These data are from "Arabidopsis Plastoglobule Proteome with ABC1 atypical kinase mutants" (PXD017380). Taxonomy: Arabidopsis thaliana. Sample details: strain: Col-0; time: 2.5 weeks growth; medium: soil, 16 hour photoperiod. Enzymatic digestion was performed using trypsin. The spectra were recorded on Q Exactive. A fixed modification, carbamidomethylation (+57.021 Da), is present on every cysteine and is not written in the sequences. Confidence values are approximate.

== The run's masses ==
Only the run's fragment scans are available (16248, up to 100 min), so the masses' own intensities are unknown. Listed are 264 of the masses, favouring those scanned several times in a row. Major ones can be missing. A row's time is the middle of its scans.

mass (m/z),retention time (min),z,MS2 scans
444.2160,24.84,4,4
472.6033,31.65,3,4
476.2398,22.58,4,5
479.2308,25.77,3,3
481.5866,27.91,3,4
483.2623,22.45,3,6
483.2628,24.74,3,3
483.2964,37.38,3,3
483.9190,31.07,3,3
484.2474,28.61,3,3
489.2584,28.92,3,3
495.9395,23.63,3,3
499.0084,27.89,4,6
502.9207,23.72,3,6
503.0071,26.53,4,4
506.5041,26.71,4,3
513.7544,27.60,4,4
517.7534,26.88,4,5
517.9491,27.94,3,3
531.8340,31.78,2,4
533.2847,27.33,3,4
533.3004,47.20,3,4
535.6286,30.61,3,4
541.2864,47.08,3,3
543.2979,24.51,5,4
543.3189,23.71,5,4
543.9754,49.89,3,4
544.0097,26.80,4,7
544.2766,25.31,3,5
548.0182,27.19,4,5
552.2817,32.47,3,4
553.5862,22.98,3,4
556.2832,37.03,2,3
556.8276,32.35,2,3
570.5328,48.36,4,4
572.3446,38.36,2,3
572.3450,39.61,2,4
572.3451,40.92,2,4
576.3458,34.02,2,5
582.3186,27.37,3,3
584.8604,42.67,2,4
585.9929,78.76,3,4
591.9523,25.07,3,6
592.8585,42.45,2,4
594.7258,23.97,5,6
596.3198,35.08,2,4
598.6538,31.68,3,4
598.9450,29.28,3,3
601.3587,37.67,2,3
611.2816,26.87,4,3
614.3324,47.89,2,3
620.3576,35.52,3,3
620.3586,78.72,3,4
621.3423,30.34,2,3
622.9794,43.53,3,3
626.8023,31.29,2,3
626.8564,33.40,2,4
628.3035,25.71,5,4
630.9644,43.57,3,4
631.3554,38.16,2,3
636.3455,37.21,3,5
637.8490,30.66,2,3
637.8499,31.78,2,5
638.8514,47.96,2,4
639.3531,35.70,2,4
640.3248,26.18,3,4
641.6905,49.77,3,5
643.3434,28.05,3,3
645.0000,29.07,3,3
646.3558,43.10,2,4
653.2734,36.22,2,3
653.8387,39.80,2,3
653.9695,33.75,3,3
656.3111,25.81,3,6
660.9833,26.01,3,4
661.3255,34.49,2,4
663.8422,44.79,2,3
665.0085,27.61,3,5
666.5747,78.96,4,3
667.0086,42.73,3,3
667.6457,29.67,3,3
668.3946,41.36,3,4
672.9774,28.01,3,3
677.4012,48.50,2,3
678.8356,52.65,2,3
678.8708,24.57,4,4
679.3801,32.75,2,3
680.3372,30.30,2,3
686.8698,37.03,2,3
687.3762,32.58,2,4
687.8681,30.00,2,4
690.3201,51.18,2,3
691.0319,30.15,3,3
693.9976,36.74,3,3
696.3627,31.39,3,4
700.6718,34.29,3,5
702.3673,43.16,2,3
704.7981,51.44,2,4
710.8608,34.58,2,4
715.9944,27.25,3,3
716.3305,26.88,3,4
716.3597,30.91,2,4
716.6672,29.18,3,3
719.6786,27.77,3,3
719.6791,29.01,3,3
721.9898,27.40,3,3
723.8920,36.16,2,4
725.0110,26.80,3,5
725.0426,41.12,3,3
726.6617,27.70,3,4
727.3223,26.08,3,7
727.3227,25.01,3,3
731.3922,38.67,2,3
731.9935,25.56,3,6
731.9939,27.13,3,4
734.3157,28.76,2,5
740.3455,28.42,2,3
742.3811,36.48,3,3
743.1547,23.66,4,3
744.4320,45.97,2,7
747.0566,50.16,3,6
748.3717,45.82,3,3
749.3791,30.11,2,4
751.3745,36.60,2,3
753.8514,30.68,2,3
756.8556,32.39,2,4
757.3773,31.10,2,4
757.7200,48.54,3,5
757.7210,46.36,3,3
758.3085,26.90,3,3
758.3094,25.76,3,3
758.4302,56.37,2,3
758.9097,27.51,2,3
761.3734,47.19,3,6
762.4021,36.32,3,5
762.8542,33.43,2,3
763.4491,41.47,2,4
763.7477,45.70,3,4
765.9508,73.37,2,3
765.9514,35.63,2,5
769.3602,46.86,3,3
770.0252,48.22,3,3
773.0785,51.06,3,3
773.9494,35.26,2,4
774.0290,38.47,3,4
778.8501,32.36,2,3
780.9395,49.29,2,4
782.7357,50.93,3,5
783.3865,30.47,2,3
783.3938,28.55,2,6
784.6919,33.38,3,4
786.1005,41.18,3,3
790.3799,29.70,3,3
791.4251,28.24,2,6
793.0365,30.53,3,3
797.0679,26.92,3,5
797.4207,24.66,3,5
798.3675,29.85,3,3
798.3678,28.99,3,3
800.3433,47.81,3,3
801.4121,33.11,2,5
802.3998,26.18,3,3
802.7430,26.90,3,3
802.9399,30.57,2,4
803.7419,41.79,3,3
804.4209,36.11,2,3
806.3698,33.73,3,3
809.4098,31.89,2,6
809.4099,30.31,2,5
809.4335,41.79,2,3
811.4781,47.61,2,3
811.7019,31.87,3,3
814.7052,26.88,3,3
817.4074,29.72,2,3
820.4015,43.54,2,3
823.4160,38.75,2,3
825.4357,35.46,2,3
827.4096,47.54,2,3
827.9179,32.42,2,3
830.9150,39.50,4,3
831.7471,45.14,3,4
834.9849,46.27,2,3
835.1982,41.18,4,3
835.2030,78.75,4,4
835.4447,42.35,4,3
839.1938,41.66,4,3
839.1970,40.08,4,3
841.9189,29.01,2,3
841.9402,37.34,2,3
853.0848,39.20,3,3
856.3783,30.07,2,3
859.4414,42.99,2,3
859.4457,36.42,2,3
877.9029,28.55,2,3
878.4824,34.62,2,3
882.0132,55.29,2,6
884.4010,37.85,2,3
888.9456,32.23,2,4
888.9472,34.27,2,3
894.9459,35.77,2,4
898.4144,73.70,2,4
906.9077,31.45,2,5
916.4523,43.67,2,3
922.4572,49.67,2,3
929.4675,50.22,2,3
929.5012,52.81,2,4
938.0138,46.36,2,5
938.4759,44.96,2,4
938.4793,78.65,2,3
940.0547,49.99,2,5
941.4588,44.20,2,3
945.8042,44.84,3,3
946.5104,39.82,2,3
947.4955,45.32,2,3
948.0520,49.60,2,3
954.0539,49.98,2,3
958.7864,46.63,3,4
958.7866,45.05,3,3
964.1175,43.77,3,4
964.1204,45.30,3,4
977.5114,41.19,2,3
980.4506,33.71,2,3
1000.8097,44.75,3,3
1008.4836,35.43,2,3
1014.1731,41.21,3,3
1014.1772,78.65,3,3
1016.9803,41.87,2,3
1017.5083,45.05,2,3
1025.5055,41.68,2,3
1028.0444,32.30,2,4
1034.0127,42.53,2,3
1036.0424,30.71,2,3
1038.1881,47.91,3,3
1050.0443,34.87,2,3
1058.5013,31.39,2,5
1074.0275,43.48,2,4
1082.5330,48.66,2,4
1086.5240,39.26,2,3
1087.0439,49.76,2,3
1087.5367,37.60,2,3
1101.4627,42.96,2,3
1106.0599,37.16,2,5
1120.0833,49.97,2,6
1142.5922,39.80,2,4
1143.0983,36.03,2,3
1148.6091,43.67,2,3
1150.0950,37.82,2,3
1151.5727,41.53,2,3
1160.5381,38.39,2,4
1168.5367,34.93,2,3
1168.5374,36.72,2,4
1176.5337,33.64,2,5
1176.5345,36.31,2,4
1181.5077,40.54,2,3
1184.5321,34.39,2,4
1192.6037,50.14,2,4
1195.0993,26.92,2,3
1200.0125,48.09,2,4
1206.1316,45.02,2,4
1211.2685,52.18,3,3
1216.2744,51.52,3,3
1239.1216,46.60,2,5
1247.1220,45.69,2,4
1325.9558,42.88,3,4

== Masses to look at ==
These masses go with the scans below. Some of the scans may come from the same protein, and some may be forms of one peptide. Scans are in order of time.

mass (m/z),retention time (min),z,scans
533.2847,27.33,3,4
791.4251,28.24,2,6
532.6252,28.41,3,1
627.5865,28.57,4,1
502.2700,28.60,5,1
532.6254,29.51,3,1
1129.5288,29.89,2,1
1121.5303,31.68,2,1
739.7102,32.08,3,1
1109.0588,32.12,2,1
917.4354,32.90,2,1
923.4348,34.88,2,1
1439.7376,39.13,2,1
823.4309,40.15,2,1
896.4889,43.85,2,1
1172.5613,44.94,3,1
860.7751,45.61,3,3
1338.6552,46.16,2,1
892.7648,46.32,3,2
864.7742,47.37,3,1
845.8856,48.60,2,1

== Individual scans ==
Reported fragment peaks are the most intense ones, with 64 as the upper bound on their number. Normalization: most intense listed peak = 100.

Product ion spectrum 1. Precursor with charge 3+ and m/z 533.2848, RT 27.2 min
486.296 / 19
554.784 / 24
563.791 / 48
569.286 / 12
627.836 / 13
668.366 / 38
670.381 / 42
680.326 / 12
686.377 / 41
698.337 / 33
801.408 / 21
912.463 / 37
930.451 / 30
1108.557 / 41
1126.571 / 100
Peptide: TIEKPVEDP[Oxidation]SELPK
Conf.: very weak, 35%
Other possibilities: TIEKPVEDPSELP[Oxidation]K [very weak, 5%]
The site of the modification is ambiguous.
Assignments, taking the likeliest candidate:
486.30: y4
554.78: y10-H2O(2+)
563.79: y10(2+)
627.84: y11(2+)
668.37: y6-H2O
686.38: y6
801.41: y7
912.46: b8
930.45: y8
1108.56: y10-H2O
1126.57: y10

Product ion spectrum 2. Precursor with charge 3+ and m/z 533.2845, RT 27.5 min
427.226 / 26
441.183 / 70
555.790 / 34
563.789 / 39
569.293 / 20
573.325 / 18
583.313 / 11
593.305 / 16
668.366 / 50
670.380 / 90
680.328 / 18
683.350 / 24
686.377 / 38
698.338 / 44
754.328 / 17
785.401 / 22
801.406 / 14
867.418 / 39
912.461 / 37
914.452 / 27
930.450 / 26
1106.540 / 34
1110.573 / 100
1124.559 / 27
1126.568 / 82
Peptide: TIEKPVEDP[Oxidation]SELPK
Conf.: very weak, 35%
Other possibilities: TIEKPVEDPSELP[Oxidation]K [very weak, 5%]
The site of the modification is ambiguous.
Assignments, taking the likeliest candidate:
563.79: y10(2+)
573.33: y5
668.37: y6-H2O
683.35: y12-H2O(2+)
686.38: y6
801.41: y7
930.45: y8
1126.57: y10

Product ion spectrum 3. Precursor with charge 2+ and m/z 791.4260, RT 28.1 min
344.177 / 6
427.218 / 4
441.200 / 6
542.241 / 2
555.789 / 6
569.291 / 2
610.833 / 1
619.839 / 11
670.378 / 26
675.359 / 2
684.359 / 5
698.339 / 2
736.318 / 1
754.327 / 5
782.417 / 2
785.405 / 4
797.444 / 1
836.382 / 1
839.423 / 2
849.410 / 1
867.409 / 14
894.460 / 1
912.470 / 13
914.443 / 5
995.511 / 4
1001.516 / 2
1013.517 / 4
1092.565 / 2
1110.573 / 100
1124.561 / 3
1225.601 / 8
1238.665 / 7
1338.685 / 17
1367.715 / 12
Peptide: TIEKPVEDPSELPK
Conf.: very strong, 99%
Assignments:
427.22: int. PSEL
441.20: int. PVED
555.79: y10(2+)
610.83: y11-H2O(2+)
619.84: y11(2+)
670.38: y6
675.36: y12-H2O(2+)
684.36: y12(2+)
782.42: p-H2O(2+)
785.41: y7
797.44: b7
894.46: b8-H2O
912.47: b8
914.44: y8
995.51: y9-H2O
1013.52: y9
1092.57: y10-H2O
1110.57: y10
1225.60: b11
1238.67: y11
1338.69: b12
1367.72: y12

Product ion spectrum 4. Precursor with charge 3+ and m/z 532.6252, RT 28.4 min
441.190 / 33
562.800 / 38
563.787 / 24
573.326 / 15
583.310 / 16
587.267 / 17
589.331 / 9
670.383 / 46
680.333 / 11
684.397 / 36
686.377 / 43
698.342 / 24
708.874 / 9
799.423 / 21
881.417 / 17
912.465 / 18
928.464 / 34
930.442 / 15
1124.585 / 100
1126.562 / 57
Peptide: TIEKPVEDPSE[Methyl]LPK
Conf.: very weak, 25%
Other possibilities: TIEKPVED[Methyl]PSELPK [very weak, 10%]
The site of the modification is ambiguous.
Assignments, taking the likeliest candidate:
562.80: y10(2+)
684.40: y6
799.42: y7
912.47: b8
928.46: y8
1124.59: y10

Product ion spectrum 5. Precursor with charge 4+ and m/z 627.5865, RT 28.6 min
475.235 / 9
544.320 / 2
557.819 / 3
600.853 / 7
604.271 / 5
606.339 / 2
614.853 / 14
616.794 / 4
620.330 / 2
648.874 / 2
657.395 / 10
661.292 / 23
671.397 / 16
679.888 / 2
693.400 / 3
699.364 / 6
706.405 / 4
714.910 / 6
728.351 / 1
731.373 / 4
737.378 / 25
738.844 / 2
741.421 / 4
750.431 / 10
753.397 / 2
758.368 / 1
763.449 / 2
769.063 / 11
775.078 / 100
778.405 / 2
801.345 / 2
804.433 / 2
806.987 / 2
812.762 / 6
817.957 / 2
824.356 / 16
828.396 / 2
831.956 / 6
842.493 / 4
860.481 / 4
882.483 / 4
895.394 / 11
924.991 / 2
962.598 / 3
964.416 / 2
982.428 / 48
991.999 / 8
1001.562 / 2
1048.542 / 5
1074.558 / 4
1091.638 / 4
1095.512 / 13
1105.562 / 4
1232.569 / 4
Peptide: AILNLSLRHKEHISAYGEGNER
Conf.: very strong, 99%
Assignments:
475.24: y4
604.27: y5
616.79: y11(2+)
661.29: y6
699.36: y18(3+)
737.38: y19(3+)
763.45: b13(2+)
775.08: y20(3+)
778.41: b21(3+)
812.76: y21(3+)
824.36: y7
842.49: b15(2+)
895.39: y8
964.42: y9-H2O
982.43: y9
992.00: y17(2+)
1048.54: y18(2+)
1095.51: y10
1105.56: y19(2+)
1232.57: y11

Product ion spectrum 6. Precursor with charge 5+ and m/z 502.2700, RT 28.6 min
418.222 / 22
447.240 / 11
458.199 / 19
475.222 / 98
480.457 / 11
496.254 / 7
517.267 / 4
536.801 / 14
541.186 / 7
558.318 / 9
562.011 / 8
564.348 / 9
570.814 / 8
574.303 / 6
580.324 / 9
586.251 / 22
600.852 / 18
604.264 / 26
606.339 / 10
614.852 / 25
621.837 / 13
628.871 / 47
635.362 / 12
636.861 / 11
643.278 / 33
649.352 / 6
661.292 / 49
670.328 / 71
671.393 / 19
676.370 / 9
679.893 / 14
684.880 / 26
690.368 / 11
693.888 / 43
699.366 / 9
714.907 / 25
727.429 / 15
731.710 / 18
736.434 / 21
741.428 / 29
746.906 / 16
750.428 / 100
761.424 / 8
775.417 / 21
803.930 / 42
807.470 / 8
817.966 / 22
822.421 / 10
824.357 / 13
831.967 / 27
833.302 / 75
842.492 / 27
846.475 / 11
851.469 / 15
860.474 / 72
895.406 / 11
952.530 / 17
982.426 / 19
Same neutral mass as scan 5, at another charge and at about the same time. The peaks in common include that scan's b15(2+), y5, y6, y7, y8, y9 and y18(3+).
Peptide: AILNLSLRHKEHISAYGEGNER
Conf.: strong, 90%
Assignments:
458.20: y4-NH3
475.22: y4
586.25: y5-H2O
604.26: y5
635.36: b17(3+)
643.28: y6-H2O
661.29: y6
699.37: y18(3+)
824.36: y7
842.49: b15(2+)
895.41: y8
952.53: b17(2+)
982.43: y9

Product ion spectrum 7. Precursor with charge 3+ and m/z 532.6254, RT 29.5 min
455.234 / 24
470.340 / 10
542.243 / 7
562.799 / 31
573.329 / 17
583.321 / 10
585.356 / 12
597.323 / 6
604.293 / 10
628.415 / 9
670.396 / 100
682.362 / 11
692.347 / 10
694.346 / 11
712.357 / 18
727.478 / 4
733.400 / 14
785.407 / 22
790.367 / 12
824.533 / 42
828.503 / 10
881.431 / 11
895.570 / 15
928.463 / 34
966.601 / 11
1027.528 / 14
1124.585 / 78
Peptide: TIEKPVE[Methyl]DPSELPK
Conf.: weak, 40%
Assignments:
455.23: b8-NH3(2+)
562.80: y10(2+)
573.33: y5
682.36: y12-H2O(2+)
785.41: y7
928.46: y8
1027.53: y9
1124.59: y10

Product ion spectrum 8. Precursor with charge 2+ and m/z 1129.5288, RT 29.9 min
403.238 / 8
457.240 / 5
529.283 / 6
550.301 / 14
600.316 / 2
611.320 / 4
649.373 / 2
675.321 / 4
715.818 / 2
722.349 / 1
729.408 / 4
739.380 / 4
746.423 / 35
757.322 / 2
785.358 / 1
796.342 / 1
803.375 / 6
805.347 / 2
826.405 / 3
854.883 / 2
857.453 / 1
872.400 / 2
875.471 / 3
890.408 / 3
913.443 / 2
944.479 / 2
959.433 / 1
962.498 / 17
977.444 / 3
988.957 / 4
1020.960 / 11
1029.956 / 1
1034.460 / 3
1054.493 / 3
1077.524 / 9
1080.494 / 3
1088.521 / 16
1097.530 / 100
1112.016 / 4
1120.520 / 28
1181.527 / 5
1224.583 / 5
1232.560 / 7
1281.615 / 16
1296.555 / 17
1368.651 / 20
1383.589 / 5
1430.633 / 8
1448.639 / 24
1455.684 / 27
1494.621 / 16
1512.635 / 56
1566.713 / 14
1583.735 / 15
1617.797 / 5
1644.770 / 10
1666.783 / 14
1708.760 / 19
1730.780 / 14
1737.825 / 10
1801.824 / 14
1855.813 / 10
Peptide: KAQEAM[Oxidation]QSSGFDSEPVFNAAK
Conf.: very strong, 99%
Assignments:
457.24: b4
529.28: int. PVFNA
550.30: y5
600.32: int. PVFNAA
611.32: b6-CH4SO
649.37: y6
675.32: b6
739.38: b7-CH4SO
746.42: y7
785.36: b7-H2O
796.34: b15-H2O(2+)
803.38: b7
805.35: b15(2+)
826.41: b8-CH4SO
854.88: b16(2+)
857.45: y8-H2O
872.40: b8-H2O
875.47: y8
890.41: b8
913.44: b9-CH4SO
944.48: y9-H2O
959.43: b9-H2O
962.50: y9
977.44: b9
1020.96: b19(2+)
1029.96: y19(2+)
1034.46: b10
1077.52: y10
1097.53: p-CH4SO(2+)
1120.52: p-H2O(2+)
1181.53: b11
1224.58: y11
1232.56: b12-CH4SO
1281.62: y12
1296.56: b12
1368.65: y13
1383.59: b13
1448.64: b14-CH4SO
1455.68: y14
1494.62: b14-H2O
1512.64: b14
1566.71: y15-NH3
1583.74: y15
1666.78: y16-CH4SO
1708.76: b16
1730.78: y16
1737.83: y17-CH4SO
1801.82: y17
1855.81: b17

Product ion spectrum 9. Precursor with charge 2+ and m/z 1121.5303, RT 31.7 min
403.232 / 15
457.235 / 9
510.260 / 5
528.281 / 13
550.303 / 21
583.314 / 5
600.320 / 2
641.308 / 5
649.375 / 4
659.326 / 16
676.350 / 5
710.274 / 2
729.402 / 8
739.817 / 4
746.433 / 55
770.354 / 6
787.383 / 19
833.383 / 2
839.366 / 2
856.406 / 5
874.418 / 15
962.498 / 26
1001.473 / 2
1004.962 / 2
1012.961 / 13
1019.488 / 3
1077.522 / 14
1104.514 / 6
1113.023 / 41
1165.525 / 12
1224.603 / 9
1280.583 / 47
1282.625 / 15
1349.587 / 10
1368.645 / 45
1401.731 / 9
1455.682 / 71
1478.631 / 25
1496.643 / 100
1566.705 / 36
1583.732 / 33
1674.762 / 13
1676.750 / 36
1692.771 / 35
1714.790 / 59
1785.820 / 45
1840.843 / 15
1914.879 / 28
Compared with scan 8, this peptide measures about 16.00 Da lighter. Shared peaks include that scan's y6, y7, y9, y10, y11, y13, y14 and y15. Shifted by that mass: that scan's b6 to 659.33, b7 to 787.38, b8 to 874.42, b11 to 1165.53, b12 to 1280.58.
Peptide: KAQEAMQSSGFDSEPVFNAAK
Conf.: very strong, 99%
Assignments:
403.23: y4
457.24: b4
510.26: b5-H2O
528.28: b5
550.30: y5
600.32: int. PVFNAA
641.31: y12(2+)
649.38: y6
659.33: b6
729.40: y7-NH3
739.82: b14-H2O(2+)
746.43: y7
770.35: b7-NH3
787.38: b7
856.41: b8-H2O
874.42: b8
962.50: y9
1012.96: b19(2+)
1077.52: y10
1113.02: p-NH3(2+)
1165.53: b11
1224.60: y11
1280.58: b12
1349.59: b13-H2O
1368.65: y13
1455.68: y14
1478.63: b14-H2O
1496.64: b14
1566.71: y15-NH3
1583.73: y15
1674.76: b16-H2O
1692.77: b16
1714.79: y16
1785.82: y17
1914.88: y18

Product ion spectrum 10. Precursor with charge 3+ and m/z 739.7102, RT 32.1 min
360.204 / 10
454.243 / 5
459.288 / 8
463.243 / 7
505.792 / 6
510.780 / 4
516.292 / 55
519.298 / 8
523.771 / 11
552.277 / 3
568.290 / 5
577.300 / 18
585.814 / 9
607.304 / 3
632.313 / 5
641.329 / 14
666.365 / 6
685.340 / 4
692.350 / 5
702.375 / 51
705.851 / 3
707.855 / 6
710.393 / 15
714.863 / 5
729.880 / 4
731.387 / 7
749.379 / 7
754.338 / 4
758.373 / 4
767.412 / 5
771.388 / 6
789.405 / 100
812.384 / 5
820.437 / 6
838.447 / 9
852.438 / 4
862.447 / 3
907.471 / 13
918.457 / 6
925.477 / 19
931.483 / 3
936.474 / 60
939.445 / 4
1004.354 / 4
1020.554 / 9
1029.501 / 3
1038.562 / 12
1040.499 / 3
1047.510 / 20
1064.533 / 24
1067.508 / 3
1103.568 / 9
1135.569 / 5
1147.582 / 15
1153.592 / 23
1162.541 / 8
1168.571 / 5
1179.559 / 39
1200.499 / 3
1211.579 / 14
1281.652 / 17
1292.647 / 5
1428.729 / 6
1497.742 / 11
Peptide: LTGKHETASIDQFSWGVANR
Conf.: very strong, 99%
Assignments:
360.20: y3
454.24: b9-H2O(2+)
463.24: b9(2+)
510.78: b10-H2O(2+)
516.29: y5
523.77: y9-H2O(2+)
568.29: b11-H2O(2+)
577.30: b11(2+)
641.33: b12(2+)
666.37: b6
685.34: y6-NH3
702.38: y6
714.86: b13(2+)
749.38: b14-H2O(2+)
758.37: b14(2+)
767.41: b7
771.39: y7-H2O
789.41: y7
820.44: b8-H2O
838.45: b8
907.47: b9-H2O
918.46: y8-H2O
925.48: b9
936.47: y8
1020.55: b10-H2O
1038.56: b10
1047.51: y9-NH3
1064.53: y9
1153.59: b11
1162.54: y10-NH3
1179.56: y10
1281.65: b12
1292.65: y11
1428.73: b13
1497.74: b14-H2O

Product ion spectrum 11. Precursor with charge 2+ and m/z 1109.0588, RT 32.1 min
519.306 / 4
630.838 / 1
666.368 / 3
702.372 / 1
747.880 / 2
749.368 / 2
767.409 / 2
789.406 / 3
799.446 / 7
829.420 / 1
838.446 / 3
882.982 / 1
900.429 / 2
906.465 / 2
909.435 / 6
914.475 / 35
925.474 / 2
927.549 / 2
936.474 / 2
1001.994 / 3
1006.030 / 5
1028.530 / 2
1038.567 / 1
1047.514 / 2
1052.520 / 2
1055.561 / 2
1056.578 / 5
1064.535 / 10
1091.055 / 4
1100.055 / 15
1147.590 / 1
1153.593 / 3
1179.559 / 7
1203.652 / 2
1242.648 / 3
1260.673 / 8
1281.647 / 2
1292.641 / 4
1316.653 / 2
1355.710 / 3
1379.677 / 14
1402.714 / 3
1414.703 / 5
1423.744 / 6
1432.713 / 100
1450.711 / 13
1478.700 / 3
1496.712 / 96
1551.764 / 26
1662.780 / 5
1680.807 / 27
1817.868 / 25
Same neutral mass as scan 10, in a different charge state and at about the same time. Recurring here: that scan's b11, b12, y6, y7, y8, y9, y10 and y11.
Peptide: LTGKHETASIDQFSWGVANR
Conf.: very strong, 99%
Assignments:
519.31: b5-H2O
702.37: y6
749.37: b14-H2O(2+)
767.41: b7
789.41: y7
838.45: b8
900.43: y16-H2O(2+)
909.44: y16(2+)
925.47: b9
936.47: y8
1001.99: y18(2+)
1038.57: b10
1047.51: y9-NH3
1052.52: y19(2+)
1064.54: y9
1100.06: p-H2O(2+)
1153.59: b11
1179.56: y10
1281.65: b12
1292.64: y11
1379.68: y12
1432.71: y13-H2O
1450.71: y13
1551.76: y14
1680.81: y15
1817.87: y16

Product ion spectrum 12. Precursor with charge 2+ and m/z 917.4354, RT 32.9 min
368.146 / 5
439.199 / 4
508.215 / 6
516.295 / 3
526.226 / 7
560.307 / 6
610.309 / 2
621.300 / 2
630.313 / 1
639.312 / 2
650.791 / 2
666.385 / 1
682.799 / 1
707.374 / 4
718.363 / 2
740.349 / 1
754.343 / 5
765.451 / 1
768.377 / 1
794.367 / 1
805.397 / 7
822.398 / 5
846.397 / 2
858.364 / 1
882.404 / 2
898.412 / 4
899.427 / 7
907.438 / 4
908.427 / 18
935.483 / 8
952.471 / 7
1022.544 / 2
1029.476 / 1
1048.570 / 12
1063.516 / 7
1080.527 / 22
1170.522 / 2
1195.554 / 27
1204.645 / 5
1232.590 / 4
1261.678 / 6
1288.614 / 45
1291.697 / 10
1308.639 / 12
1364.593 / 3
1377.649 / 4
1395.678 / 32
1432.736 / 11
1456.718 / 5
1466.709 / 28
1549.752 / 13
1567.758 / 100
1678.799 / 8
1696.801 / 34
Peptide: HETASIDQFSW[Oxidation]GVANR
Conf.: strong, 90%
Assignments:
439.20: b4
508.22: b5-H2O
516.30: y5
526.23: b5
621.30: b6-H2O
639.31: b6
650.79: b11-H2O(2+)
718.36: y6
754.34: b7
805.40: y7
882.40: b8
908.43: p-H2O(2+)
952.47: y8
1029.48: b9
1063.52: y9-NH3
1080.53: y9
1195.55: y10
1308.64: y11
1377.65: y12-H2O
1395.68: y12
1466.71: y13
1549.75: y14-H2O
1567.76: y14
1678.80: y15-H2O
1696.80: y15

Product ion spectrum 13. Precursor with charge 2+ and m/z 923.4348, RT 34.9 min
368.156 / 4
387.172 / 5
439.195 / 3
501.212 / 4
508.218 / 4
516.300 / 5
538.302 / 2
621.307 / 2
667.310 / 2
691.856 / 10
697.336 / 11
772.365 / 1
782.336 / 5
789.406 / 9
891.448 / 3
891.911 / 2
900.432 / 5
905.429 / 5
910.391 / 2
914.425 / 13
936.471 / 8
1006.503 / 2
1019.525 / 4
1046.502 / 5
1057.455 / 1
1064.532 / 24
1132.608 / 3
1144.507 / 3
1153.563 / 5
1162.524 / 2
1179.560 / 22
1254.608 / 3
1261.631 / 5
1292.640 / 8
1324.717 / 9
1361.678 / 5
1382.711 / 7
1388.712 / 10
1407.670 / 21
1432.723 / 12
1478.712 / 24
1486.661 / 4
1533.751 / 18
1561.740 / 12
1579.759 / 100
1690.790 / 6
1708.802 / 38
Against scan 12, the neutral mass is about 12.00 Da heavier. The peaks in common include scan 12's b4. Shifted by that mass: that scan's y12 to 1407.67, y13 to 1478.71, y14 to 1579.76, y15 to 1708.80.
Peptide: HETAS[Formyl]IDQFSWGVANR
Conf.: strong, 90%
Assignments:
368.16: b3
439.20: b4
667.31: b6
782.34: b7
789.41: y7
910.39: b8
914.43: p-H2O(2+)
936.47: y8
1057.46: b9
1064.53: y9
1144.51: b10
1162.52: y10-NH3
1179.56: y10
1292.64: y11
1407.67: y12
1478.71: y13
1486.66: b13
1561.74: y14-H2O
1579.76: y14
1690.79: y15-H2O
1708.80: y15

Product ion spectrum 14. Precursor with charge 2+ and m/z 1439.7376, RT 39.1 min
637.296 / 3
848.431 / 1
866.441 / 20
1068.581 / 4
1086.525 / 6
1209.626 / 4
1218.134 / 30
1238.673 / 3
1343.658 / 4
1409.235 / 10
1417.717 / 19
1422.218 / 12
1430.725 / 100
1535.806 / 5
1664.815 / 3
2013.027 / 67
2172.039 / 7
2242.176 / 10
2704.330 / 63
Peptide: LQSDNSTVNRVETLLNLDTKPYSDR
Conf.: weak, 60%
Assignments:
637.30: y5
848.43: y7-H2O
866.44: y7
1209.63: y21-NH3(2+)
1218.13: y21(2+)
1343.66: b12
1430.73: p-H2O(2+)
1535.81: y13
2013.03: b18
2242.18: b20
2704.33: b24

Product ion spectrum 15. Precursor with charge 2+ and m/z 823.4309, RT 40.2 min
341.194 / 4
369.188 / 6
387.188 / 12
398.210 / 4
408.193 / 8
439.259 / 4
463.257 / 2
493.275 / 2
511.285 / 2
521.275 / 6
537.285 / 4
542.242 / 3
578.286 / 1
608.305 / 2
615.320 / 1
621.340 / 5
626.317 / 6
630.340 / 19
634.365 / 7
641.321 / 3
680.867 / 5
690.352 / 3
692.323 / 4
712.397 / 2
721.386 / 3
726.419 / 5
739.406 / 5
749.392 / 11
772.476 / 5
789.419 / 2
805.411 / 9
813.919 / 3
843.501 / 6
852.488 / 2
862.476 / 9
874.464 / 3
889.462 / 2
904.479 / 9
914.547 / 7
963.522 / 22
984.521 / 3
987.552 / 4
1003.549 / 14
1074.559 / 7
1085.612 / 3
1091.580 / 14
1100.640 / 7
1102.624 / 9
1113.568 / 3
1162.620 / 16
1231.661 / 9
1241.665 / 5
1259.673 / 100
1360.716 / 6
Peptide: GDLTPAQTLDLLCTK
Conf.: very strong, 99%
Assignments:
387.19: b4
408.19: y3
521.28: y4
537.29: y9-H2O(2+)
621.34: y11-H2O(2+)
626.32: int. PAQTLD
630.34: y11(2+)
634.37: y5
680.87: y12(2+)
749.39: y6
862.48: y7
963.52: y8
1074.56: y9-NH3
1091.58: y9
1162.62: y10
1241.67: y11-H2O
1259.67: y11
1360.72: y12

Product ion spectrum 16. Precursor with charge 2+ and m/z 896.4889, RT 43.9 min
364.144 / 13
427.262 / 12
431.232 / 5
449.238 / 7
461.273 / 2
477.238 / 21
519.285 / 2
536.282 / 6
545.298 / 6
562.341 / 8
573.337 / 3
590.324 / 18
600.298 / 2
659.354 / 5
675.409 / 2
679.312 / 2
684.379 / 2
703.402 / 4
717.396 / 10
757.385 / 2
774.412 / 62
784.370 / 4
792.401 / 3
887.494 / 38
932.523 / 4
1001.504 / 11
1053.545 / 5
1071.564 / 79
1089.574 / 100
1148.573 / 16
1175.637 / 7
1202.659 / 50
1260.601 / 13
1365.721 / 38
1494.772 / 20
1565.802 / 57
Peptide: IIAEYIW[Oxidation]IGGSGIDLR
Conf.: moderate, 75%
Assignments:
427.26: b4
477.24: int. IAEY
536.28: y10-H2O(2+)
545.30: y10(2+)
573.34: y5
590.32: b5
675.41: a6
703.40: b6
717.40: y7
757.39: y8-NH3
774.41: y8
887.49: y9
1071.56: y10-H2O
1089.57: y10
1202.66: y11
1365.72: y12
1494.77: y13
1565.80: y14

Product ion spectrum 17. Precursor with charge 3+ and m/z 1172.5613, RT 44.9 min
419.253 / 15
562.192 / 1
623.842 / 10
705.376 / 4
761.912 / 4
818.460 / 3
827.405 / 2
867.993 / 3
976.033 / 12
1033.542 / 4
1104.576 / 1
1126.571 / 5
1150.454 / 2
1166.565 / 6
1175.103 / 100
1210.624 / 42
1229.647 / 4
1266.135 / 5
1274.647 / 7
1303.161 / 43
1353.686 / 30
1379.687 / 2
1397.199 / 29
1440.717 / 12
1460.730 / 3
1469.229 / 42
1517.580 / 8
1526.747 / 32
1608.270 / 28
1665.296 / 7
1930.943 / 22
Peptide: WNYDGSSTGQAPGEDSEVILYPQAIFRDPFR
Conf.: very strong, 99%
Assignments:
562.19: b4-NH3
623.84: y10(2+)
705.38: y11(2+)
761.91: y12(2+)
818.46: y13(2+)
867.99: y14(2+)
976.03: y16(2+)
1033.54: y17(2+)
1126.57: y19(2+)
1150.45: b11-NH3
1166.57: p-H2O(3+)
1175.10: y20(2+)
1210.62: y21(2+)
1229.65: y10-NH3
1266.14: y22-NH3(2+)
1274.65: y22(2+)
1303.16: y23(2+)
1353.69: y24(2+)
1397.20: y25(2+)
1440.72: y26(2+)
1460.73: y27-NH3(2+)
1469.23: y27(2+)
1526.75: y28(2+)
1608.27: y29(2+)
1665.30: y30(2+)

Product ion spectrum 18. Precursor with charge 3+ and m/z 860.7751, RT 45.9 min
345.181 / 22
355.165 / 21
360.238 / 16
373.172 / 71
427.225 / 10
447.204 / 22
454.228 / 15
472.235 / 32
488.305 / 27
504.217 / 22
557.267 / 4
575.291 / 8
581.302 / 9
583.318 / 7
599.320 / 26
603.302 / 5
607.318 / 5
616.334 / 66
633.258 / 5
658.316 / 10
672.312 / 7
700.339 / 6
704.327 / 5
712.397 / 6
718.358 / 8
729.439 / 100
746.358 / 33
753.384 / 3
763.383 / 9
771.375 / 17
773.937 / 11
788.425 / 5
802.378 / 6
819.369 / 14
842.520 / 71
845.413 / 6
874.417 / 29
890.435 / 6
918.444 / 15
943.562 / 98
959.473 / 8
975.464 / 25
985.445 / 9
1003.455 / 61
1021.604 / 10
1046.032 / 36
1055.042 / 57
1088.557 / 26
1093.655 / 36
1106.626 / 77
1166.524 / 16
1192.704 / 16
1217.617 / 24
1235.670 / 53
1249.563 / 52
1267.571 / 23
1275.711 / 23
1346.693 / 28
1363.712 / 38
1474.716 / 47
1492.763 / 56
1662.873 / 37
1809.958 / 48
Peptide: VSGEVPW[Oxidation]FGIEQEYTLLQQNVK
Conf.: weak, 60%
Other possibilities: VSGEVP[Oxidation]WFGIEQEYTLLQQNVK [very weak, 15%]
The site of the modification is ambiguous.
Assignments, taking the likeliest candidate:
345.18: a4
355.17: b4-H2O
373.17: b4
447.20: int. PW[Oxidation]F
454.23: b5-H2O
472.24: b5
599.32: y5-NH3
616.33: y5
712.40: y6-NH3
729.44: y6
746.36: int. PW[Oxidation]FGIE
771.38: b7
842.52: y7
918.44: b8
943.56: y8
975.46: b9
1046.03: y17-H2O(2+)
1055.04: y17(2+)
1088.56: b10
1106.63: y9
1235.67: y10
1346.69: y11-NH3
1363.71: y11
1474.72: b13
1492.76: y12
1662.87: y14
1809.96: y15

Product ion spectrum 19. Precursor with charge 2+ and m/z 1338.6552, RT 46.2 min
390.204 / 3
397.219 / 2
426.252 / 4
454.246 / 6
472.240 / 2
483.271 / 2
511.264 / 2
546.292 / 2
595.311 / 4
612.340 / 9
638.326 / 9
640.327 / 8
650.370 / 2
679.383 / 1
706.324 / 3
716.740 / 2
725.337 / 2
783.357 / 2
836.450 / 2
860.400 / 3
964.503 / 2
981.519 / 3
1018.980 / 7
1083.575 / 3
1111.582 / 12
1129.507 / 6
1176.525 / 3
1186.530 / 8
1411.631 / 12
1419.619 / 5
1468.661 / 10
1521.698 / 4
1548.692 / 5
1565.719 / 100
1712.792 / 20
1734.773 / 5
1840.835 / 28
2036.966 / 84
Peptide: WPLGWPVGAFPGPQGPYYCGVGADK
Conf.: strong, 90%
Assignments:
390.20: y4
397.22: b3
426.25: a4
454.25: b4
472.24: y5-NH3
546.29: y6
640.33: b5
650.37: int. PLGWPV
706.32: y7
783.36: y15(2+)
836.45: b7
964.50: b9
1018.98: y20(2+)
1111.58: b10
1129.51: y10
1186.53: y11
1411.63: y13
1468.66: y14
1548.69: y15-NH3
1565.72: y15
1712.79: y16
1840.84: y18
2036.97: y20

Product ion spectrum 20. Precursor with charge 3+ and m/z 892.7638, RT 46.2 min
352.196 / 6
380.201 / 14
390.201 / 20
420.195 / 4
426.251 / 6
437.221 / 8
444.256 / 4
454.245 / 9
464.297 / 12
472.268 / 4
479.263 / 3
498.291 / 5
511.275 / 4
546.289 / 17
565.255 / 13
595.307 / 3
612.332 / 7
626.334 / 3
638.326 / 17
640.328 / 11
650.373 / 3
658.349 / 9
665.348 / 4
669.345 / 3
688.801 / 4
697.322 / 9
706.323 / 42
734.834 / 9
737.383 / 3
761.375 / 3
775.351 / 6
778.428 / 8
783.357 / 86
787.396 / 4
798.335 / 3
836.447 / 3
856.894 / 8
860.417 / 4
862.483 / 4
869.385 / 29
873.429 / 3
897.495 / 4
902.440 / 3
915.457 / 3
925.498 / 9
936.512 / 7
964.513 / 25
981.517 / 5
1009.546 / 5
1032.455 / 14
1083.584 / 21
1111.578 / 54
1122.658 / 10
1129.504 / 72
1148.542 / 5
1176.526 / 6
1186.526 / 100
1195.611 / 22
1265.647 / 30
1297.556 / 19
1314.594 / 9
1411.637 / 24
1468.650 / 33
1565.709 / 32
The same neutral mass as scan 19, in a different charge state and at about the same time. Shared peaks include that scan's y6, y7, y10, y11, y13, y14, y15 and y15(2+).
Peptide: WPLGWPVGAFPGPQGPYYCGVGADK
Conf.: very strong, 99%
Assignments:
390.20: y4
426.25: a4
454.25: b4
546.29: y6
565.26: y10(2+)
612.33: a5
640.33: b5
650.37: int. PLGWPV
697.32: y13-H2O(2+)
706.32: y7
734.83: y14(2+)
737.38: b6
783.36: y15(2+)
836.45: b7
856.89: y16(2+)
869.39: y8
936.51: a9
964.51: b9
1032.46: y9
1083.58: a10
1111.58: b10
1129.50: y10
1186.53: y11
1265.65: b12
1297.56: y12-NH3
1314.59: y12
1411.64: y13
1468.65: y14
1565.71: y15

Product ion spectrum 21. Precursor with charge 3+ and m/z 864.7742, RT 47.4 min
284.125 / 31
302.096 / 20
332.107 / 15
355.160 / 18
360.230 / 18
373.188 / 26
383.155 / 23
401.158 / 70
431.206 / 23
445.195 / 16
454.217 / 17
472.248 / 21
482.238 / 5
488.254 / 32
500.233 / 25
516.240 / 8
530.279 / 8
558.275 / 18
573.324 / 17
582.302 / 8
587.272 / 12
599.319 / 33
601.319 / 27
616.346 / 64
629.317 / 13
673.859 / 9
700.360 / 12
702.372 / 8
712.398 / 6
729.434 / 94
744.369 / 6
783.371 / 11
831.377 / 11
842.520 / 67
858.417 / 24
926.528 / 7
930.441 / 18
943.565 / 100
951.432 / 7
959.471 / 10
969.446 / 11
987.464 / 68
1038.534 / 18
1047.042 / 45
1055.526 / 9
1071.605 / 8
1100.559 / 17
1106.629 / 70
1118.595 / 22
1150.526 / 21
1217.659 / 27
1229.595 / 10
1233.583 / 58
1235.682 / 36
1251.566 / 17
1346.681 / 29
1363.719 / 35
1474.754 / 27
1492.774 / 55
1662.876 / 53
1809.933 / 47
Peptide: VS[Formyl]GEVPWFGIEQEYTLLQQNVK
Conf.: moderate, 75%
Assignments:
360.23: y3
383.16: b4-H2O
500.23: b5
530.28: int. VPWF
599.32: y5-NH3
601.32: int. PWFGI
616.35: y5
673.86: y11-NH3(2+)
712.40: y6-NH3
729.43: y6
783.37: b7
842.52: y7
926.53: y8-NH3
930.44: b8
943.57: y8
959.47: a9
969.45: b9-H2O
987.46: b9
1038.53: y17-NH3(2+)
1047.04: y17(2+)
1100.56: b10
1106.63: y9
1217.66: y10-H2O
1229.60: b11
1235.68: y10
1346.68: y11-NH3
1363.72: y11
1474.75: y12-H2O
1492.77: y12
1662.88: y14
1809.93: y15

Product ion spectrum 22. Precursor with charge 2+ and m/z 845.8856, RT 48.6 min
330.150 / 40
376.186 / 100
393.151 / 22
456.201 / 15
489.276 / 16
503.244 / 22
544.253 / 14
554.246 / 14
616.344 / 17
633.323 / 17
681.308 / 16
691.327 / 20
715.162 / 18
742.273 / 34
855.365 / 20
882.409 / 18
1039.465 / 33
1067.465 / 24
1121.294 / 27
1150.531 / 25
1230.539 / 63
Peptide: FLDISDFDNYIGGQS
Conf.: strong, 90%
Assignments:
376.19: b3
489.28: b4
691.33: b6
1039.47: a9
1067.47: b9
1230.54: b10

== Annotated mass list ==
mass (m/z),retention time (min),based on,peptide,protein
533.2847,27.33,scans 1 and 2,TIEKPVEDP[Oxidation]SELPK (only a guess),"GLN2, if the peptide is right"
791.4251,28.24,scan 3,TIEKPVEDPSELPK,GLN2
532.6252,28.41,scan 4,TIEKPVEDPSE[Methyl]LPK (only a guess),"GLN2, if the peptide is right"
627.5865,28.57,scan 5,AILNLSLRHKEHISAYGEGNER,GLN2
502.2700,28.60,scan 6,AILNLSLRHKEHISAYGEGNER,GLN2
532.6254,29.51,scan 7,TIEKPVE[Methyl]DPSELPK (only a guess),"GLN2, if the peptide is right"
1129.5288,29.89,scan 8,KAQEAM[Oxidation]QSSGFDSEPVFNAAK,CAS
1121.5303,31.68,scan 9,KAQEAMQSSGFDSEPVFNAAK,CAS
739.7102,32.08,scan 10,LTGKHETASIDQFSWGVANR,GLN2
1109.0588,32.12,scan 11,LTGKHETASIDQFSWGVANR,GLN2
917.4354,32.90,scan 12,HETASIDQFSW[Oxidation]GVANR,GLN2
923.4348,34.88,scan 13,HETAS[Formyl]IDQFSWGVANR,GLN2
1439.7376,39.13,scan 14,LQSDNSTVNRVETLLNLDTKPYSDR (uncertain),"GLN2, if the peptide is right"
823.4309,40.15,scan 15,GDLTPAQTLDLLCTK,CAS
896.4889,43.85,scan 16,IIAEYIW[Oxidation]IGGSGIDLR (uncertain),"GLN2, if the peptide is right"
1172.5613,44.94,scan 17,WNYDGSSTGQAPGEDSEVILYPQAIFRDPFR,GLN2
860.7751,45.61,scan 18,VSGEVPW[Oxidation]FGIEQEYTLLQQNVK (uncertain),"GLN2, if the peptide is right"
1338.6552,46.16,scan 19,WPLGWPVGAFPGPQGPYYCGVGADK,GLN2
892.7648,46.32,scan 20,WPLGWPVGAFPGPQGPYYCGVGADK,GLN2
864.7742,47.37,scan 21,VS[Formyl]GEVPWFGIEQEYTLLQQNVK (uncertain),"GLN2, if the peptide is right"
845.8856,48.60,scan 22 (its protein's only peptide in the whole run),FLDISDFDNYIGGQS,"phosphoglucomutase (alpha-D-glucose-1,6-bisphosphate-dependent) (A0A7G2E3S3) (rests on one peptide)"

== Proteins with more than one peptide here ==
- Scans 3, 5, 6, 10, 11, 12, 13, 17, 19 and 20: 6 peptides of Glutamine synthetase, chloroplastic/mitochondrial (GLN2, Q43127). These scans cover residues 97-141, 199-223, 327-348 and 350-369 of its 430 residues. Scans 1, 2, 4, 7, 14, 16, 18 and 21 may belong here too.
- Scans 8, 9 and 15: 2 peptides of Calcium sensing receptor, chloroplastic (CAS, Q9FN48). These scans cover residues 134-154 and 219-233 of its 387 residues.